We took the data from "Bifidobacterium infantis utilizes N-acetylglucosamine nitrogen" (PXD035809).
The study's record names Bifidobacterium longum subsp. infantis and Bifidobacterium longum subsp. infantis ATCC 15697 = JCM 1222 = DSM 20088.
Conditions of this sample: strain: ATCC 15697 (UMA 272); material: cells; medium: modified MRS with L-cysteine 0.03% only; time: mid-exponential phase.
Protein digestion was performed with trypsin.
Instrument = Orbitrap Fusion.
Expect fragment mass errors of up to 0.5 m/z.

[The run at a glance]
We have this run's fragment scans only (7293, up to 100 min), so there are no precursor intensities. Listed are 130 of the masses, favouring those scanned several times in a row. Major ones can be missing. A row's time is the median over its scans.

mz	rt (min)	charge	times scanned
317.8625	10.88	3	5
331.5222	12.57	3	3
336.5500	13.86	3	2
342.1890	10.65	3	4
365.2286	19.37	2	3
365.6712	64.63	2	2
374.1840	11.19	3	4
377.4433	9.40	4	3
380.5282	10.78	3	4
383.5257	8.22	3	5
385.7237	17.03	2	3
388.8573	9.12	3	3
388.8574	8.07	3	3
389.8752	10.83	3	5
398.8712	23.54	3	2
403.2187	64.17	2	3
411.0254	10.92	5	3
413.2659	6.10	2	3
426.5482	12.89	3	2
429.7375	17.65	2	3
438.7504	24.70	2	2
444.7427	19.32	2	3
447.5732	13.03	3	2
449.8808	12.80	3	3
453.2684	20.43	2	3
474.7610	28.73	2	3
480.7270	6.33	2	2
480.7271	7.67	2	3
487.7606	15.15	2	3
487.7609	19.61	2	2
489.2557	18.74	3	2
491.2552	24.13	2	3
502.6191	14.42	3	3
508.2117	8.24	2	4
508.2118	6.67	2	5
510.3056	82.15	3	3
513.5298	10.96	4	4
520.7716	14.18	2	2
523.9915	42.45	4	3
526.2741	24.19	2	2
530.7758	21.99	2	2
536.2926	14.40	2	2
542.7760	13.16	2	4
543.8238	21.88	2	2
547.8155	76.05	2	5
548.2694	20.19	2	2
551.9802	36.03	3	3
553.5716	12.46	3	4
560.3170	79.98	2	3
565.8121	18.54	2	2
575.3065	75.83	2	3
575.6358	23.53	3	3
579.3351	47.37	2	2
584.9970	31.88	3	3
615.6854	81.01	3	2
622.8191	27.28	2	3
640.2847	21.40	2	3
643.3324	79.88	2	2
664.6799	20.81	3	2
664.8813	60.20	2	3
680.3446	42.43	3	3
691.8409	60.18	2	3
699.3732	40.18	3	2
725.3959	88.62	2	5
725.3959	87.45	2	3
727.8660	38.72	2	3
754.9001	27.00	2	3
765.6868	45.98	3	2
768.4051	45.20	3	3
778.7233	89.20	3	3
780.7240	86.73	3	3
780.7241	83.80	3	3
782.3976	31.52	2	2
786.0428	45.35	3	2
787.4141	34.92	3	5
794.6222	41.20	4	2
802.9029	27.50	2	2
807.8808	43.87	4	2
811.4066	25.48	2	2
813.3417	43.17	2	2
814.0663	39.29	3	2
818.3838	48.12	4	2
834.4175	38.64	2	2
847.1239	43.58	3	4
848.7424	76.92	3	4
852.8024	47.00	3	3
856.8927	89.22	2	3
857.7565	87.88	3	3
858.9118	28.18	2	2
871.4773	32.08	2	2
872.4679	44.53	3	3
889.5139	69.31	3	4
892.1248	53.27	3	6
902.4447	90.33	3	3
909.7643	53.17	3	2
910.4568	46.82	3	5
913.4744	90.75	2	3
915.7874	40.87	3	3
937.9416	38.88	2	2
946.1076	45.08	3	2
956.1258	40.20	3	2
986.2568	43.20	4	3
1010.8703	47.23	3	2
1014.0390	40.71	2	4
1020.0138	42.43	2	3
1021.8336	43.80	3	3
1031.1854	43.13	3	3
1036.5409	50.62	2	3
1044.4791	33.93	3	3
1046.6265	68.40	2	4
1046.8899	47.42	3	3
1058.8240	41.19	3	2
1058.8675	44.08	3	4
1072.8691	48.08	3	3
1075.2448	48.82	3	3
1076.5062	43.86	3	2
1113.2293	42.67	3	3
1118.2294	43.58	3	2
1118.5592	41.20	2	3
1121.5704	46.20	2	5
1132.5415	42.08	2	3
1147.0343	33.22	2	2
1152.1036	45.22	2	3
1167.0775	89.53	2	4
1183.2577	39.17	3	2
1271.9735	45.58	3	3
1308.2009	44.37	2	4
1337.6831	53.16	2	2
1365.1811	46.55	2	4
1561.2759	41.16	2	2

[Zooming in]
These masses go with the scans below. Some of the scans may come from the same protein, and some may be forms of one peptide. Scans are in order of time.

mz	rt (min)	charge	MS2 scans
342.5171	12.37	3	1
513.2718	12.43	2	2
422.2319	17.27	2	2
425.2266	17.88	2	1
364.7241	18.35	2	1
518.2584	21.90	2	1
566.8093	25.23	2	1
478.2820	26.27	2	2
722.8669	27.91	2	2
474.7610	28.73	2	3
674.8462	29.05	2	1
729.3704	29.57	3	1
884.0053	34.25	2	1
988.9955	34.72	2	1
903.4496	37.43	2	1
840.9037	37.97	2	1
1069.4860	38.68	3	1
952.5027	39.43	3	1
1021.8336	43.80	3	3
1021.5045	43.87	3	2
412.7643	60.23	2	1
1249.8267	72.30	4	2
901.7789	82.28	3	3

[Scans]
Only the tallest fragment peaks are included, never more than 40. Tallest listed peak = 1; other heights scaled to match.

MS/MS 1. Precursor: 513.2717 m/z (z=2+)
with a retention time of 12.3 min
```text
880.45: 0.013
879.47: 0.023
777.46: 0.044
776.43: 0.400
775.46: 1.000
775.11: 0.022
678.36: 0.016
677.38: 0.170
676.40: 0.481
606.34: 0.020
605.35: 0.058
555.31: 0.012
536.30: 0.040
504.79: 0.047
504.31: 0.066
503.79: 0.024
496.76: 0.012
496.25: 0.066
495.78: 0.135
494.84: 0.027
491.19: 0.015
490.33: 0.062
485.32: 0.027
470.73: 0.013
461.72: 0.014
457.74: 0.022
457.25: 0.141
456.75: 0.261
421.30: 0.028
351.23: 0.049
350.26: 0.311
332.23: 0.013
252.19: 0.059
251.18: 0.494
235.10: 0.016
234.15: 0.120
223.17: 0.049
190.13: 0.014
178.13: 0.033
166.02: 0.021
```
Annotation:
a2	223.17
b2-NH3	234.15
b2	251.18
b3-H2O	332.23
b3	350.26
b3 isotope	351.23
b4	421.30
y9^2+	456.75
y5	490.33
y5 isotope	491.19
precursor-H2O^2+	504.31
b5	536.30
y6	605.35
y6 isotope	606.34
y7	676.40
y7 isotope	677.38
y8	775.46
y8 isotope	776.43
b9	879.47
b9 isotope	880.45
Potential peptides:
#1 LHVADNTGAK: 99%

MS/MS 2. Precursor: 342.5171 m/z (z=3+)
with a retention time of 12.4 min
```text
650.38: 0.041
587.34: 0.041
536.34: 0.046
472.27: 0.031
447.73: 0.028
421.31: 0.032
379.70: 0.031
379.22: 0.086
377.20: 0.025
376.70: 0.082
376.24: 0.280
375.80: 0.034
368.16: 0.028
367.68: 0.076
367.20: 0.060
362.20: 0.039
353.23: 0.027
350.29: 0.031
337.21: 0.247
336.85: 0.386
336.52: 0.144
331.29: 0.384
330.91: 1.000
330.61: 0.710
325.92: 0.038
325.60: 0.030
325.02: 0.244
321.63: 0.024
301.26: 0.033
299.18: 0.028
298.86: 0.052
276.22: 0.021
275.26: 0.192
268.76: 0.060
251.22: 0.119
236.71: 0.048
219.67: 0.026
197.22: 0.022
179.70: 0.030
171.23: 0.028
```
Same neutral mass as scan 1, at another charge and at about the same time. Shared peaks include that scan's b2, b3, b4 and b5.
Annotation:
b2	251.22
b5^2+	268.76
y3	275.26
precursor-H2O^3+	336.85
b3	350.29
y4	376.24
y8-H2O^2+	379.22
b4	421.31
b5	536.34
y6-H2O	587.34
b6	650.38
Potential peptides:
#1 LHVADNTGAK: 99%

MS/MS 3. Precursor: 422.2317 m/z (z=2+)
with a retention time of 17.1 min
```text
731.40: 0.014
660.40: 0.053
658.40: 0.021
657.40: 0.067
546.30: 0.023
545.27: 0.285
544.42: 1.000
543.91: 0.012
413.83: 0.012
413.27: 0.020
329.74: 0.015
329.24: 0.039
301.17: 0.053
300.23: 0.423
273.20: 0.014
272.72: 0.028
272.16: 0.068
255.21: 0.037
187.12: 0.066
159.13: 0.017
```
Annotation:
a2	159.13
b2	187.12
a3	272.16
y6^2+	272.72
b3	300.23
y7^2+	329.24
y6	544.42
y6 isotope	545.27
y7	657.40
y7 isotope	658.40
Potential peptides:
#1 DAIPGGSVK: 70%

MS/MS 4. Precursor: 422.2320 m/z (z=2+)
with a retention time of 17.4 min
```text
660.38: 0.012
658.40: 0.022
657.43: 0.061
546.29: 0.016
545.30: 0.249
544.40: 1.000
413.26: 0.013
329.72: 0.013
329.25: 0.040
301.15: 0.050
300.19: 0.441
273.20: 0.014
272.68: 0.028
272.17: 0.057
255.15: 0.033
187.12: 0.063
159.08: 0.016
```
Annotation:
a2	159.08
b2	187.12
a3	272.17
y6^2+	272.68
b3	300.19
y7^2+	329.25
y6	544.40
y6 isotope	545.30
y7	657.43
y7 isotope	658.40
Potential peptides:
#1 DAIPGGSVK: 70%

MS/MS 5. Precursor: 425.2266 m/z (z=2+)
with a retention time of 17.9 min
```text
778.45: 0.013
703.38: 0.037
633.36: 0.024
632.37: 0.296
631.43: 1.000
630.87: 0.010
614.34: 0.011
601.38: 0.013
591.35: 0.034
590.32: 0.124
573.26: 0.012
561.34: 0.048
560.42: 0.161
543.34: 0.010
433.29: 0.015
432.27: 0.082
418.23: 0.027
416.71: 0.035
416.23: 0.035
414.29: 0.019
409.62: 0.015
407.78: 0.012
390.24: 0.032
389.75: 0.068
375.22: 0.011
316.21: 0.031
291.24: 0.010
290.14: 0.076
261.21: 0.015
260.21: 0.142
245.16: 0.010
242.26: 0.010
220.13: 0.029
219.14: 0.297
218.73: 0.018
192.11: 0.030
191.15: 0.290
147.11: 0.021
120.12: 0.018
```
Annotation:
imm F	120.12
y1	147.11
a2	191.15
b2	219.14
y2	260.21
b3	290.14
y6^2+	316.21
y3	375.22
y7^2+	389.75
precursor-H2O^2+	416.23
b4	418.23
y4	432.27
y4 isotope	433.29
y5	560.42
y5 isotope	561.34
b6	590.32
b6 isotope	591.35
y6	631.43
y6 isotope	632.37
b7	703.38
Potential peptides:
#1 AFAQGDIK: 99%

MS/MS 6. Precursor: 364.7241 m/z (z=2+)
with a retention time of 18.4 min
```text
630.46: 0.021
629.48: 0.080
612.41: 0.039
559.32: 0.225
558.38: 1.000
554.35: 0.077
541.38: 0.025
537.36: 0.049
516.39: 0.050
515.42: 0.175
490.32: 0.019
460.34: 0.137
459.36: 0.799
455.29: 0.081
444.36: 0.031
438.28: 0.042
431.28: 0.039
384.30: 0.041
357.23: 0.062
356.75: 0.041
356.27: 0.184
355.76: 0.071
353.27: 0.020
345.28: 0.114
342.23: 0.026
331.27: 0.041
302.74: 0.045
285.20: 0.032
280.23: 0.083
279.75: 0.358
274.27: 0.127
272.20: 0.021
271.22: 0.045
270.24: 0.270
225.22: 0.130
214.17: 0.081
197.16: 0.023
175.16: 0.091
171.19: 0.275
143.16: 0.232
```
Annotation:
a2	143.16
b2	171.19
y1	175.16
b3	270.24
y2	274.27
y5^2+	279.75
y3	345.28
precursor-H2O^2+	355.76
b4	384.30
b5-NH3	438.28
b5	455.29
y4	459.36
y4 isotope	460.34
b6-NH3	537.36
y5-NH3	541.38
b6	554.35
y5	558.38
y5 isotope	559.32
Potential peptides:
#1 GLVNAVR: 85%

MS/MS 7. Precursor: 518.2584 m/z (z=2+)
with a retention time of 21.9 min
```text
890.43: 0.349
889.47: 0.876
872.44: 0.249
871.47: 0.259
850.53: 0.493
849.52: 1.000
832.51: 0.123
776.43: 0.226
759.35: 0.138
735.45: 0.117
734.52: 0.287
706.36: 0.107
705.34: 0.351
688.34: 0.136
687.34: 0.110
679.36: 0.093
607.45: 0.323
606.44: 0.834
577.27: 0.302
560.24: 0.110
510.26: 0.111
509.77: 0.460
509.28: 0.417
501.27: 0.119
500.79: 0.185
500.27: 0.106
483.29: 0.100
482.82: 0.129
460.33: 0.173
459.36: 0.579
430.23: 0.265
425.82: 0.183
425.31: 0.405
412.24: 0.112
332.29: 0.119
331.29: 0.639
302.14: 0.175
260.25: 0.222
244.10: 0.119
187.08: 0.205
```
Annotation:
b2	187.08
y2	260.25
b3	302.14
y3	331.29
b4-H2O	412.24
y7^2+	425.31
b4	430.23
y4	459.36
y4 isotope	460.33
y8^2+	482.82
precursor-H2O^2+	509.28
b5-NH3	560.24
b5	577.27
y5	606.44
y5 isotope	607.45
b6-H2O	687.34
b6-NH3	688.34
b6	705.34
b6 isotope	706.36
y6	734.52
y6 isotope	735.45
b7-NH3	759.35
b7	776.43
y7-NH3	832.51
y7	849.52
y7 isotope	850.53
b8-H2O	871.47
b8	889.47
b8 isotope	890.43
Potential peptides:
#1 ADDQFQALK: 99%

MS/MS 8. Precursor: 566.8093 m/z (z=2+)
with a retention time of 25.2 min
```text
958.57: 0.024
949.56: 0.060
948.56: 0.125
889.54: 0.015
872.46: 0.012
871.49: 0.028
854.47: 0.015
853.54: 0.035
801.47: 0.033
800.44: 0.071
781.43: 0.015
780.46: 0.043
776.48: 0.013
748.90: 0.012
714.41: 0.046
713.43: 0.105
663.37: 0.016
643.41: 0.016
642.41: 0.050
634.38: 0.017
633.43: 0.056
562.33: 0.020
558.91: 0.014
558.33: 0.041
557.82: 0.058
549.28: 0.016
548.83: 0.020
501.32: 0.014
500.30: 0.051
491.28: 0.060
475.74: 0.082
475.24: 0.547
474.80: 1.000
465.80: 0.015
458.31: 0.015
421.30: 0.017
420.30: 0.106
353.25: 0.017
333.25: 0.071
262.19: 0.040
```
Annotation:
y2	262.19
y3	333.25
y4	420.30
y4 isotope	421.30
y10^2+	474.80
y5	491.28
b5	500.30
b5 isotope	501.32
precursor-H2O^2+	557.82
y7	633.43
y7 isotope	634.38
b7	642.41
b7 isotope	643.41
b8	713.43
b8 isotope	714.41
y8	780.46
y8 isotope	781.43
b9	800.44
b9 isotope	801.47
b10-H2O	853.54
b10-H2O isotope	854.47
b10	871.49
b10 isotope	872.46
y10	948.56
y10 isotope	949.56
b11	958.57
Potential peptides:
#1 ALPAFAAASASR: 99%

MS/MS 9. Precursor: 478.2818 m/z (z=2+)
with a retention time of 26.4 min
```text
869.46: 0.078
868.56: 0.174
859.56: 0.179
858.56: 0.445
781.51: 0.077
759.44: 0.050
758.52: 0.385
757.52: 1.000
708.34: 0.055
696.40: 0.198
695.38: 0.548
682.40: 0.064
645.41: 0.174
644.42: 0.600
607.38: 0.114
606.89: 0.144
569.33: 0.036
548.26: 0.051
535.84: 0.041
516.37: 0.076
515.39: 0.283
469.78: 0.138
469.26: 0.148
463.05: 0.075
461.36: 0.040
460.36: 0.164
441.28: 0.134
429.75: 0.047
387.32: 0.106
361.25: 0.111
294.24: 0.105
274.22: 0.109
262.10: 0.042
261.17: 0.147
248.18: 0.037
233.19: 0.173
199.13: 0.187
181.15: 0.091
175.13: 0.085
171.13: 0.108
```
Annotation:
a2	171.13
y1	175.13
b2-H2O	181.15
b2	199.13
y2	274.22
b3-H2O	294.24
y3	387.32
y7^2+	429.75
b4	441.28
precursor-H2O^2+	469.26
y4	515.39
y4 isotope	516.37
b5	569.33
y5	644.42
y5 isotope	645.41
b6	682.40
y6	757.52
y6 isotope	758.52
b7	781.51
y7	858.56
y7 isotope	859.56
Potential peptides:
#1 PTIEQLVR: 99%

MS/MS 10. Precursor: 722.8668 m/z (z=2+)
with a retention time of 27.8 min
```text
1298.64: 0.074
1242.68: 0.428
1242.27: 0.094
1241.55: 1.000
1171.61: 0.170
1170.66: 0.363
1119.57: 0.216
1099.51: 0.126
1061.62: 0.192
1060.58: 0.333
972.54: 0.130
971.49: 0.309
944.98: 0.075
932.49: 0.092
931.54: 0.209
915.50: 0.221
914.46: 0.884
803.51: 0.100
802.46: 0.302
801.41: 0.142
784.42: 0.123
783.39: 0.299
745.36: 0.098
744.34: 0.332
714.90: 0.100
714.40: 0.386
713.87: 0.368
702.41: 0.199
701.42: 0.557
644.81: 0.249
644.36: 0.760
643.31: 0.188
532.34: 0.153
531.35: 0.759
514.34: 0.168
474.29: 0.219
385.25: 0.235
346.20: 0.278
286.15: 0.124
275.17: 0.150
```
Annotation:
y3	275.17
b3	286.15
y4	346.20
b4	385.25
y5	474.29
b5	514.34
y6	531.35
y6 isotope	532.34
b6	643.31
y7	644.36
y8	701.42
y8 isotope	702.41
precursor-H2O^2+	713.87
b7	744.34
b7 isotope	745.36
b8-H2O	783.39
b8	801.41
y9	802.46
y9 isotope	803.51
b9	914.46
b9 isotope	915.50
y10	931.54
y10 isotope	932.49
b10	971.49
b10 isotope	972.54
y11	1060.58
y11 isotope	1061.62
b11	1099.51
b12	1170.66
b12 isotope	1171.61
b13	1241.55
b14	1298.64
Potential peptides:
#1 (ac)-TAAVEETGLGQAAGK: 99%

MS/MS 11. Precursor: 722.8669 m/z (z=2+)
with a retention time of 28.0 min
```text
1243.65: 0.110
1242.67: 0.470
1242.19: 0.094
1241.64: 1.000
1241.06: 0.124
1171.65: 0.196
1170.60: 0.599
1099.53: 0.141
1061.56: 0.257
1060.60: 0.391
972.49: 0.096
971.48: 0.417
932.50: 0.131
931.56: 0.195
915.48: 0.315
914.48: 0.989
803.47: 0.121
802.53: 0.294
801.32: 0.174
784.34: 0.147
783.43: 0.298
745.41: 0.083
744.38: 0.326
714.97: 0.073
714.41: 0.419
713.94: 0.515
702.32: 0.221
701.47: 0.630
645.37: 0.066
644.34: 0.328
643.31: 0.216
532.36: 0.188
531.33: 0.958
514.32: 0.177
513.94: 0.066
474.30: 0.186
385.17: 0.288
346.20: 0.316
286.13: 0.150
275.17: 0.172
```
The same precursor as scan 10 and at about the same time. Recurring here: scan 10's y4, y5, y6, y7, y8, y9, y10 and y11.
Annotation:
y3	275.17
b3	286.13
y4	346.20
b4	385.17
y5	474.30
b5	514.32
y6	531.33
y6 isotope	532.36
b6	643.31
y7	644.34
y7 isotope	645.37
y8	701.47
y8 isotope	702.32
precursor-H2O^2+	713.94
b7	744.38
b7 isotope	745.41
b8-H2O	783.43
b8-H2O isotope	784.34
b8	801.32
y9	802.53
y9 isotope	803.47
b9	914.48
b9 isotope	915.48
y10	931.56
y10 isotope	932.50
b10	971.48
b10 isotope	972.49
y11	1060.60
y11 isotope	1061.56
b11	1099.53
b12	1170.60
b12 isotope	1171.65
b13	1241.64
Potential peptides:
#1 (ac)-TAAVEETGLGQAAGK: 99%

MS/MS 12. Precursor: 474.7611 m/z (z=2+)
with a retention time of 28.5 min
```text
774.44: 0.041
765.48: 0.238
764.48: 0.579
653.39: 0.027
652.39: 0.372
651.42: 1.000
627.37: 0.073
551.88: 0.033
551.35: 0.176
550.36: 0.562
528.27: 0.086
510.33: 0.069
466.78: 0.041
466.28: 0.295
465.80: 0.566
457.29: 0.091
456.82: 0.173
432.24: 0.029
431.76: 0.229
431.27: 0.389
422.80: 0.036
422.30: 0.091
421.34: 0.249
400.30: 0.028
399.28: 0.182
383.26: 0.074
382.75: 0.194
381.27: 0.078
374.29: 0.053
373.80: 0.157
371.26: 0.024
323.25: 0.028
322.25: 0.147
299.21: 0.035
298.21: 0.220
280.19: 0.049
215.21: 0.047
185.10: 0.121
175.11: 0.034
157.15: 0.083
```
Annotation:
a2 or y1-H2O	157.15
y1	175.11
b2	185.10
b3-H2O	280.19
b3	298.21
y2	322.25
a4	371.26
y6-H2O^2+	373.80
b4-H2O	381.27
y6^2+	382.75
b4	399.28
b4 isotope	400.30
y3	421.34
y3 isotope	422.30
y7^2+	431.27
precursor-H2O^2+	465.80
b5-H2O	510.33
b5	528.27
y4	550.36
y4 isotope	551.35
b6	627.37
y5	651.42
y5 isotope	652.39
y6	764.48
y6 isotope	765.48
b7	774.44
Potential peptides:
#1 SPLTEVFR: 99%

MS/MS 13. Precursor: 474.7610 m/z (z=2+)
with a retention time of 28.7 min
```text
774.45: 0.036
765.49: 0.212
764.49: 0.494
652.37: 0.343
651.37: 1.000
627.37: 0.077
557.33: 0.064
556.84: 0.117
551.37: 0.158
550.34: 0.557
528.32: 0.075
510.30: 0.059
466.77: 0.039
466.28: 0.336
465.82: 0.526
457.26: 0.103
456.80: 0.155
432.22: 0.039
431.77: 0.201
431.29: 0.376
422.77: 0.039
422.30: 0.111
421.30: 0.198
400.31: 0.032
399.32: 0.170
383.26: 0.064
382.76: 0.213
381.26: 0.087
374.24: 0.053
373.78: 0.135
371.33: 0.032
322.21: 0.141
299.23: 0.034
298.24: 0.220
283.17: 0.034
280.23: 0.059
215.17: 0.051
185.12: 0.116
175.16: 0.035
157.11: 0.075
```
The same precursor as scan 12 and at about the same time. The peaks in common include that scan's y1, y2, y3, y4, y5, y6, y6^2+ and y7^2+.
Annotation:
y1	175.16
b2	185.12
b3-H2O	280.23
b3	298.24
y2	322.21
a4	371.33
y6-H2O^2+	373.78
b4-H2O	381.26
y6^2+	382.76
b4	399.32
b4 isotope	400.31
y3	421.30
y7^2+	431.29
precursor-H2O^2+	465.82
b5-H2O	510.30
b5	528.32
y4	550.34
y4 isotope	551.37
b6	627.37
y5	651.37
y5 isotope	652.37
y6	764.49
y6 isotope	765.49
b7	774.45
Potential peptides:
#1 SPLTEVFR: 99%

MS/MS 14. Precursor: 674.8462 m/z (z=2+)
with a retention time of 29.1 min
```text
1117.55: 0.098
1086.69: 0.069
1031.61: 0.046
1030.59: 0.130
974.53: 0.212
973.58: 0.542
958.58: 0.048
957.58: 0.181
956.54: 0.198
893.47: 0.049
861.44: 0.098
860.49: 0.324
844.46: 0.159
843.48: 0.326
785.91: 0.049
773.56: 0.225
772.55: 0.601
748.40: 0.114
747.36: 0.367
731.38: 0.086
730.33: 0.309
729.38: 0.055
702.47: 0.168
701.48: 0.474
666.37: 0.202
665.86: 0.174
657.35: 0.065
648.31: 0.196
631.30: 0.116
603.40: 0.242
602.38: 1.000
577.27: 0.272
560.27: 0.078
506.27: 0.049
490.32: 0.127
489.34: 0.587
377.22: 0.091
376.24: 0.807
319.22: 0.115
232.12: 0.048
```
Annotation:
y2	232.12
y3	319.22
y4	376.24
y4 isotope	377.22
y5	489.34
y5 isotope	490.32
b4	506.27
b5-NH3	560.27
b5	577.27
y6	602.38
y6 isotope	603.40
b6-NH3	631.30
b6	648.31
precursor-H2O^2+	665.86
y7	701.48
y7 isotope	702.47
b7-H2O	729.38
b7-NH3	730.33
b7-NH3 isotope	731.38
b7	747.36
b7 isotope	748.40
y8	772.55
y8 isotope	773.56
y9	843.48
y9 isotope	844.46
b8	860.49
b8 isotope	861.44
b9-NH3	956.54
y10	957.58
y10 isotope	958.58
b9	973.58
b9 isotope	974.53
b10	1030.59
b10 isotope	1031.61
y11	1086.69
b11	1117.55
Potential peptides:
#1 FDENAAVILGSGR: 99%

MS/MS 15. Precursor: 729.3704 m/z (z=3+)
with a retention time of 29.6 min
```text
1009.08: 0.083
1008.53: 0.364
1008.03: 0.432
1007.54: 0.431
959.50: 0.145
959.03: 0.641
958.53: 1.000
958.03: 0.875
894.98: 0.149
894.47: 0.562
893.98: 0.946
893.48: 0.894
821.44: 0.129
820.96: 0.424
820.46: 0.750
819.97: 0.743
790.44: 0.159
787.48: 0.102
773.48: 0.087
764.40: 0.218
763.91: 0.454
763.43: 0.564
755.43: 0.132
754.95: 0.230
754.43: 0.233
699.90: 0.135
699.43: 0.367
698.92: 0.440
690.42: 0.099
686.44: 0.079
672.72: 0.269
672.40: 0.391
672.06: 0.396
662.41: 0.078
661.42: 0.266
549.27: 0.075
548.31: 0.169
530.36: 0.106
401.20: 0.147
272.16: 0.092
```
Annotation:
b3	272.16
b4	401.20
b5-H2O	530.36
b5	548.31
b5 isotope	549.27
b6	661.42
b6 isotope	662.41
y18^3+	672.06
y7	690.42
y13^2+	698.92
y14-H2O^2+	754.43
y14^2+	763.43
b7	790.44
y15^2+	819.97
y16^2+	893.48
y17^2+	958.03
y18^2+	1007.54
Potential peptides:
#1 TAVEFIEPLTHEEGVSQATK: 90%

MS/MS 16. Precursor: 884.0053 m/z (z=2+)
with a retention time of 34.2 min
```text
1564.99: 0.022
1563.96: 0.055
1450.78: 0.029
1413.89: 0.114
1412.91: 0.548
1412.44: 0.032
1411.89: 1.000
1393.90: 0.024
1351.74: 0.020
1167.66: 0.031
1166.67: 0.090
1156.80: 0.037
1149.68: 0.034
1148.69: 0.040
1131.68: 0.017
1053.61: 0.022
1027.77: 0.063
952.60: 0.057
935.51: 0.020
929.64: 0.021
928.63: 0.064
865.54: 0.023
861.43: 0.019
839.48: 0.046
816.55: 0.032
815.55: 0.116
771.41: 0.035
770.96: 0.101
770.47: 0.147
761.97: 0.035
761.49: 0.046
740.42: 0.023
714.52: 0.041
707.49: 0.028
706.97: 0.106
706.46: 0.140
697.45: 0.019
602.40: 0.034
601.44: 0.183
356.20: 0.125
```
Annotation:
b3	356.20
y6	601.44
y6 isotope	602.40
y7-NH3	697.45
y14^2+	706.46
y7	714.52
b7	740.42
y15-H2O^2+	761.49
y15^2+	770.47
y8	815.55
y8 isotope	816.55
b8	839.48
y9	928.63
y9 isotope	929.64
b9-NH3	935.51
b9	952.60
y10	1027.77
b10	1053.61
b11-H2O	1148.69
y11	1156.80
b11	1166.67
b11 isotope	1167.66
b13	1351.74
y14-H2O	1393.90
y14	1411.89
b14	1450.78
b15	1563.96
b15 isotope	1564.99
Potential peptides:
#1 NLQPGTEVITIGQVIGK: 99%

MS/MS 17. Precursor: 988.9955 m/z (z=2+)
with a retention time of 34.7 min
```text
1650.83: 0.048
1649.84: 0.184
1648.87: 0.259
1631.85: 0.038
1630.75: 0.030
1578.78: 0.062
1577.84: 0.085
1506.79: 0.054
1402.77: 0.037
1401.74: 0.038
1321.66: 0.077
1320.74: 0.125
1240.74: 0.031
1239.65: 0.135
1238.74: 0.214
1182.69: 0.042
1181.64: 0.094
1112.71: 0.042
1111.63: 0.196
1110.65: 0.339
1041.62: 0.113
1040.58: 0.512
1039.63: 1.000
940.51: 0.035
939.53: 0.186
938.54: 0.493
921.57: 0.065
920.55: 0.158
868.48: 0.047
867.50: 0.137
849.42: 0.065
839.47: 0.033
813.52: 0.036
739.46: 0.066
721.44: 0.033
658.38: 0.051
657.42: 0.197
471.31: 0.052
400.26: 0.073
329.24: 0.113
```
Annotation:
y3	329.24
y4	400.26
y5	471.31
y6	657.42
y6 isotope	658.38
b6-H2O	721.44
y8	813.52
a8	839.47
b8-H2O	849.42
b8	867.50
b8 isotope	868.48
b9-H2O	920.55
b9-H2O isotope	921.57
b9	938.54
b9 isotope	939.53
y10	1039.63
y10 isotope	1040.58
y11	1110.65
y11 isotope	1111.63
y12	1181.64
y12 isotope	1182.69
y13	1238.74
y13 isotope	1239.65
b13	1320.74
b13 isotope	1321.66
y14	1401.74
y14 isotope	1402.77
b14	1506.79
b15	1577.84
b15 isotope	1578.78
b16-H2O	1630.75
b16-NH3	1631.85
b16	1648.87
b16 isotope	1649.84
Potential peptides:
#1 LFVDTYGAAPEGVWAAPGR: 99%

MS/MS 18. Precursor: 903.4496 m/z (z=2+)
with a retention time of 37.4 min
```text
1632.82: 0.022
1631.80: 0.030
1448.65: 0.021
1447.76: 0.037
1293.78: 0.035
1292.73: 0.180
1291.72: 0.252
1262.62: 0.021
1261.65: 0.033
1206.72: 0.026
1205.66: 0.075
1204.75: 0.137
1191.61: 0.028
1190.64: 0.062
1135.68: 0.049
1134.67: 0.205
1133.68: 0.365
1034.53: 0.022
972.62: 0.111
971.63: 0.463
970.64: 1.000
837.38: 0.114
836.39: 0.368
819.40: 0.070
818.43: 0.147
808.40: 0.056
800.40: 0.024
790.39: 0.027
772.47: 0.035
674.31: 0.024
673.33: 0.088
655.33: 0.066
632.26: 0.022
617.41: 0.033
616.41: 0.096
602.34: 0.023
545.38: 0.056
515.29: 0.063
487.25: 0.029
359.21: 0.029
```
Annotation:
y3	359.21
a5	487.25
b5	515.29
y4	545.38
b6	602.34
y5	616.41
y5 isotope	617.41
b7-H2O	655.33
b7	673.33
b7 isotope	674.31
y7	772.47
a8	808.40
b8-H2O	818.43
b8	836.39
b8 isotope	837.38
y9	970.64
y9 isotope	971.63
b10	1034.53
y10	1133.68
y10 isotope	1134.67
b12	1190.64
b12 isotope	1191.61
y11	1204.75
y11 isotope	1205.66
b13	1261.65
b13 isotope	1262.62
y12	1291.72
y12 isotope	1292.73
b14	1447.76
b14 isotope	1448.65
b16	1631.80
Potential peptides:
#1 GVDGWSAYPTGVAWALR: 99%

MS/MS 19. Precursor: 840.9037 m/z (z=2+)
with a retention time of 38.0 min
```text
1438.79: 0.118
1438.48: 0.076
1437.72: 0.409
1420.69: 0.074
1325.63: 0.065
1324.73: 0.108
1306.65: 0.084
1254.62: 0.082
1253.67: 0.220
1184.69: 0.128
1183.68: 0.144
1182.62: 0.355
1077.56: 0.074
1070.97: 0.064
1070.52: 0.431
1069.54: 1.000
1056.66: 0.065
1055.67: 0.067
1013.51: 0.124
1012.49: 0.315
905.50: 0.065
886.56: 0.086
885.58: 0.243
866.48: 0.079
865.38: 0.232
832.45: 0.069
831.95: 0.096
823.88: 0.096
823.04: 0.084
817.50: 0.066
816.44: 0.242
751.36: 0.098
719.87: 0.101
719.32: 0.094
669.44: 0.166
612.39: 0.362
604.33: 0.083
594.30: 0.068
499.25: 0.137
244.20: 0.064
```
Annotation:
b5	499.25
b6-H2O	594.30
y5	604.33
b6	612.39
b7	669.44
y13^2+	719.32
y6	751.36
b8	816.44
b8 isotope	817.50
precursor-H2O^2+	831.95
y7	865.38
y7 isotope	866.48
y8	1012.49
y8 isotope	1013.51
y9	1069.54
y9 isotope	1070.52
b10	1077.56
y10	1182.62
y10 isotope	1183.68
y11	1253.67
y11 isotope	1254.62
b12	1306.65
y12	1324.73
y12 isotope	1325.63
y13	1437.72
Potential peptides:
#1 DQLAALGFNFDNMPK: 99%

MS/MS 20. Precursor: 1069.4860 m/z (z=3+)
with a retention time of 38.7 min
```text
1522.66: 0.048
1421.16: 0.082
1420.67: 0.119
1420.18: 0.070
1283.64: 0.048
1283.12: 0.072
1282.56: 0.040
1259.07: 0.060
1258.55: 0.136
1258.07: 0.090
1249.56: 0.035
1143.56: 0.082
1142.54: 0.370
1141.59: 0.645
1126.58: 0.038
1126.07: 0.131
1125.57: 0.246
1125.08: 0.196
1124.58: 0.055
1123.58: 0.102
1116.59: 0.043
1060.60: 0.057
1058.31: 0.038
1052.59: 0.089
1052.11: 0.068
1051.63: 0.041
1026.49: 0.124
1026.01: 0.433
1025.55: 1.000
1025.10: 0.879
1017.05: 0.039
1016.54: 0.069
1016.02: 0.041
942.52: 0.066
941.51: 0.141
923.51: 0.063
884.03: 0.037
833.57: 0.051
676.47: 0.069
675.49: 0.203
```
Annotation: -
Potential peptides: no confident match

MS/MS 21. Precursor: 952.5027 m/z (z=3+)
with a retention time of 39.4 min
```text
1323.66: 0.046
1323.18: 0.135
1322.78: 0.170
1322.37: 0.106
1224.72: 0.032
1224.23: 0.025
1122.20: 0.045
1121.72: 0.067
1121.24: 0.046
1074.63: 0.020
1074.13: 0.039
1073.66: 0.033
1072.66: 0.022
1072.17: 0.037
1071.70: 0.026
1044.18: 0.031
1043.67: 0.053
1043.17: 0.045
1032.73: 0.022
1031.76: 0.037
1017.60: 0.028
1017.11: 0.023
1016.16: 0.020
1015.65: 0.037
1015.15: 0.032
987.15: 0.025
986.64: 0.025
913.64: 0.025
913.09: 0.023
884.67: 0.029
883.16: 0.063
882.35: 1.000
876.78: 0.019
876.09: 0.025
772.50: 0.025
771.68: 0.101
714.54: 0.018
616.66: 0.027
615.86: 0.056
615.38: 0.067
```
Annotation:
y6	714.54
y7	771.68
y7 isotope	772.50
y8	884.67
b17^2+	913.09
b18^2+	986.64
y18^2+	1017.11
y9	1031.76
y9 isotope	1032.73
b19^2+	1043.17
b20^2+	1071.70
y19^2+	1073.66
y22^2+	1224.23
y24^2+	1322.37
Potential peptides:
#1 IVPVSTLLDGEYGEHDVFLGVPTELR: 90%

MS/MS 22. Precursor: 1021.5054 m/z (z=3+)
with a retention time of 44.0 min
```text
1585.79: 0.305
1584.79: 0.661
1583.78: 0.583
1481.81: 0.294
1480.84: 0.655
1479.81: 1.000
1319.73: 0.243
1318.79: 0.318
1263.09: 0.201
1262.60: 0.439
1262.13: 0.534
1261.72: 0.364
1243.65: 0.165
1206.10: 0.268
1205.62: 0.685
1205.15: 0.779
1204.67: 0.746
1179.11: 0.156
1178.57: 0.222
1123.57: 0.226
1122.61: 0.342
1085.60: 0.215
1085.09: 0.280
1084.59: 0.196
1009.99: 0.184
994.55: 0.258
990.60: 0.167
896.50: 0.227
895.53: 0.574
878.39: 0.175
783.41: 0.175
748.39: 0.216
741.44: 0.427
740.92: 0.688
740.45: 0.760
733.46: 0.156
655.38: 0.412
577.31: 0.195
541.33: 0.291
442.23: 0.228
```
Annotation:
b4	442.23
b5	541.33
b6	655.38
y12^2+	740.45
y6	748.39
b15-H2O^2+	783.41
y7-NH3	878.39
y7	895.53
y7 isotope	896.50
y8	994.55
b20^2+ or a11	1084.59
y9	1122.61
y9 isotope	1123.57
y21^2+	1204.67
y22^2+	1261.72
y12	1479.81
y12 isotope	1480.84
b15	1583.78
b15 isotope	1584.79
Potential peptides:
#1 DINVVNPSTGDEQTLPFIQVFDESELR: 90%

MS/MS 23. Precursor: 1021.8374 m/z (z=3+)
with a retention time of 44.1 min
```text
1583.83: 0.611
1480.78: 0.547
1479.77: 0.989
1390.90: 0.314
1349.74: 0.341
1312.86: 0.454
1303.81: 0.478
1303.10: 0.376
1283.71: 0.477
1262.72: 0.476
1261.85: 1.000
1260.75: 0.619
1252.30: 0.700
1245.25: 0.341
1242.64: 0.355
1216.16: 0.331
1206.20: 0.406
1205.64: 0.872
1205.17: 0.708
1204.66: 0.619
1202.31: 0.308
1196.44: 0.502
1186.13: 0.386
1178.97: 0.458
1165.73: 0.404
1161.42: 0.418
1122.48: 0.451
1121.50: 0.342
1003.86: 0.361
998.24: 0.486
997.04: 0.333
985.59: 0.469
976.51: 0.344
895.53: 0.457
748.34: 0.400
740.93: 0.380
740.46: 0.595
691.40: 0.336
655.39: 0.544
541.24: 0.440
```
Annotation:
b5	541.24
b6	655.39
y6	748.34
y7	895.53
y9	1122.48
y21^2+	1204.66
y22^2+	1261.85
y12	1479.77
y12 isotope	1480.78
b15	1583.83
Potential peptides:
#1 DINVVNPSTGDEQTLPFIQVFDESELR with an M+1 precursor: 85%

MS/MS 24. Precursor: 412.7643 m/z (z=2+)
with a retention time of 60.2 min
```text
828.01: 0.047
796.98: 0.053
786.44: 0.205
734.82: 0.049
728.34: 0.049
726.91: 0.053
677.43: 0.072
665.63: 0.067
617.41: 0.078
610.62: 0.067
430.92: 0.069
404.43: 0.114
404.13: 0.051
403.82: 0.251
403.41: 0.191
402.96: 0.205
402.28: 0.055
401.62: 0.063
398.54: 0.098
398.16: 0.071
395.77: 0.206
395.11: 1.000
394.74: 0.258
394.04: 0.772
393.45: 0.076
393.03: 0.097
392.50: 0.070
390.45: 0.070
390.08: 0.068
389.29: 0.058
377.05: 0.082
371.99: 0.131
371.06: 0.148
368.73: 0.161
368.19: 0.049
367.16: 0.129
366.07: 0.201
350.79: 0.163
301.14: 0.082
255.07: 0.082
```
Annotation: -
Potential peptides: not identified

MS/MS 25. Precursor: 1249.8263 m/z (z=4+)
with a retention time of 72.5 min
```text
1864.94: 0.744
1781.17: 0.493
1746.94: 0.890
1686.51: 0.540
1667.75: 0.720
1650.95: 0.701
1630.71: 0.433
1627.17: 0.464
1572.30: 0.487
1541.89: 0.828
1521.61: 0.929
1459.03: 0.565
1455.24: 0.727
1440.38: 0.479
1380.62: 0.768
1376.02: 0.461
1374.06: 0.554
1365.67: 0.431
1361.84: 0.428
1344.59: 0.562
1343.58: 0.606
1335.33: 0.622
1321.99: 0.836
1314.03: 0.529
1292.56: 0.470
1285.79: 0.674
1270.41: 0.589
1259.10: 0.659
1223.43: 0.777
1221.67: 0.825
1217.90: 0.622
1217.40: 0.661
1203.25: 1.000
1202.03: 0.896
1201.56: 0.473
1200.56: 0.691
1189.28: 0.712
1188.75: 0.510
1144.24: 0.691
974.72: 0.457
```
Annotation: -
Potential peptides: unassigned

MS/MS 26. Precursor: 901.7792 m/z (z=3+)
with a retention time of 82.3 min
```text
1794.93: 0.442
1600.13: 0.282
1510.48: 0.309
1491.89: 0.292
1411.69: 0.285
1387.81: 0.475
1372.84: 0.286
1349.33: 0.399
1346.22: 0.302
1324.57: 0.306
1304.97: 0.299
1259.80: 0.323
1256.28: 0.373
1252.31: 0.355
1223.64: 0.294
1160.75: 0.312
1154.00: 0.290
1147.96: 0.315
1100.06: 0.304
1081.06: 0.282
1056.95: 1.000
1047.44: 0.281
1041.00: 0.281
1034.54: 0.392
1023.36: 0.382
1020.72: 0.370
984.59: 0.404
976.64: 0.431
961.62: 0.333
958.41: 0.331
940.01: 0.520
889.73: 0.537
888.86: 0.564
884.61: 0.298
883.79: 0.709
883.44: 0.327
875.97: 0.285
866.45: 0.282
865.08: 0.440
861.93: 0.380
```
Annotation: -
Potential peptides: no reliable match

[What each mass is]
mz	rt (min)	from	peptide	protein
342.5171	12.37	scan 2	LHVADNTGAK	rplN
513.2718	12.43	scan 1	LHVADNTGAK	rplN
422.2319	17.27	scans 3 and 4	DAIPGGSVK (uncertain)	rplN, if the peptide is right
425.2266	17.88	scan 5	AFAQGDIK	Galactokinase (B7GUI0)
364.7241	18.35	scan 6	GLVNAVR	rpmD
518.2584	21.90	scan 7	ADDQFQALK	Galactokinase (B7GUI0)
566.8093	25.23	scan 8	ALPAFAAASASR	Galactokinase (B7GUI0)
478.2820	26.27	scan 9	PTIEQLVR	rpsL
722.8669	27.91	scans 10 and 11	(ac)-TAAVEETGLGQAAGK	Putative proline/betaine transporter (B7GT36)
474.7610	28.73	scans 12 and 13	SPLTEVFR	Putative proline/betaine transporter (B7GT36)
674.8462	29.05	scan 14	FDENAAVILGSGR	rplN
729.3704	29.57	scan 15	TAVEFIEPLTHEEGVSQATK	Galactokinase (B7GUI0)
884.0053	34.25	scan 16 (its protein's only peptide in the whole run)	NLQPGTEVITIGQVIGK	Preprotein translocase YajC subunit (B7GR19) (rests on one peptide)
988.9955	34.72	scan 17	LFVDTYGAAPEGVWAAPGR	Galactokinase (B7GUI0)
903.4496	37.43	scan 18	GVDGWSAYPTGVAWALR	Galactokinase (B7GUI0)
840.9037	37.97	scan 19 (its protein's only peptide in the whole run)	DQLAALGFNFDNMPK	MIP18 family-like domain-containing protein (B7GS88) (rests on one peptide)
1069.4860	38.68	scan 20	not assigned	-
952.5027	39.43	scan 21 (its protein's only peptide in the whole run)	IVPVSTLLDGEYGEHDVFLGVPTELR	ldh1 (rests on one peptide)
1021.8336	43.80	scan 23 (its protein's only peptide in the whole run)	DINVVNPSTGDEQTLPFIQVFDESELR with an M+1 precursor	Orotate phosphoribosyltransferase (B7GTU1) (rests on one peptide)
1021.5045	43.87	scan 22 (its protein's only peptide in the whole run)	DINVVNPSTGDEQTLPFIQVFDESELR	Orotate phosphoribosyltransferase (B7GTU1) (rests on one peptide)
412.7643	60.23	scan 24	not assigned	-
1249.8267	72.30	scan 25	not assigned	-
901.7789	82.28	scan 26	not assigned	-

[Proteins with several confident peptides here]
- Scans 1, 2 and 14: 2 peptides of Large ribosomal subunit protein uL14 (rplN, B7GND0). These scans cover residues 8-17 and 79-91 of its 122 residues. Scans 3 and 4 may belong here too.
- Scans 5, 7, 8, 15, 17 and 18: 6 peptides of Galactokinase (Blon_2062, B7GUI0). These scans cover residues 2-40, 99-115, 277-285, 316-323 and 403-414 of its 416 residues.
- Scans 10, 11, 12 and 13: 2 peptides of Putative proline/betaine transporter (Blon_0130, B7GT36). These scans cover residues 2-16 and 243-250 of its 455 residues.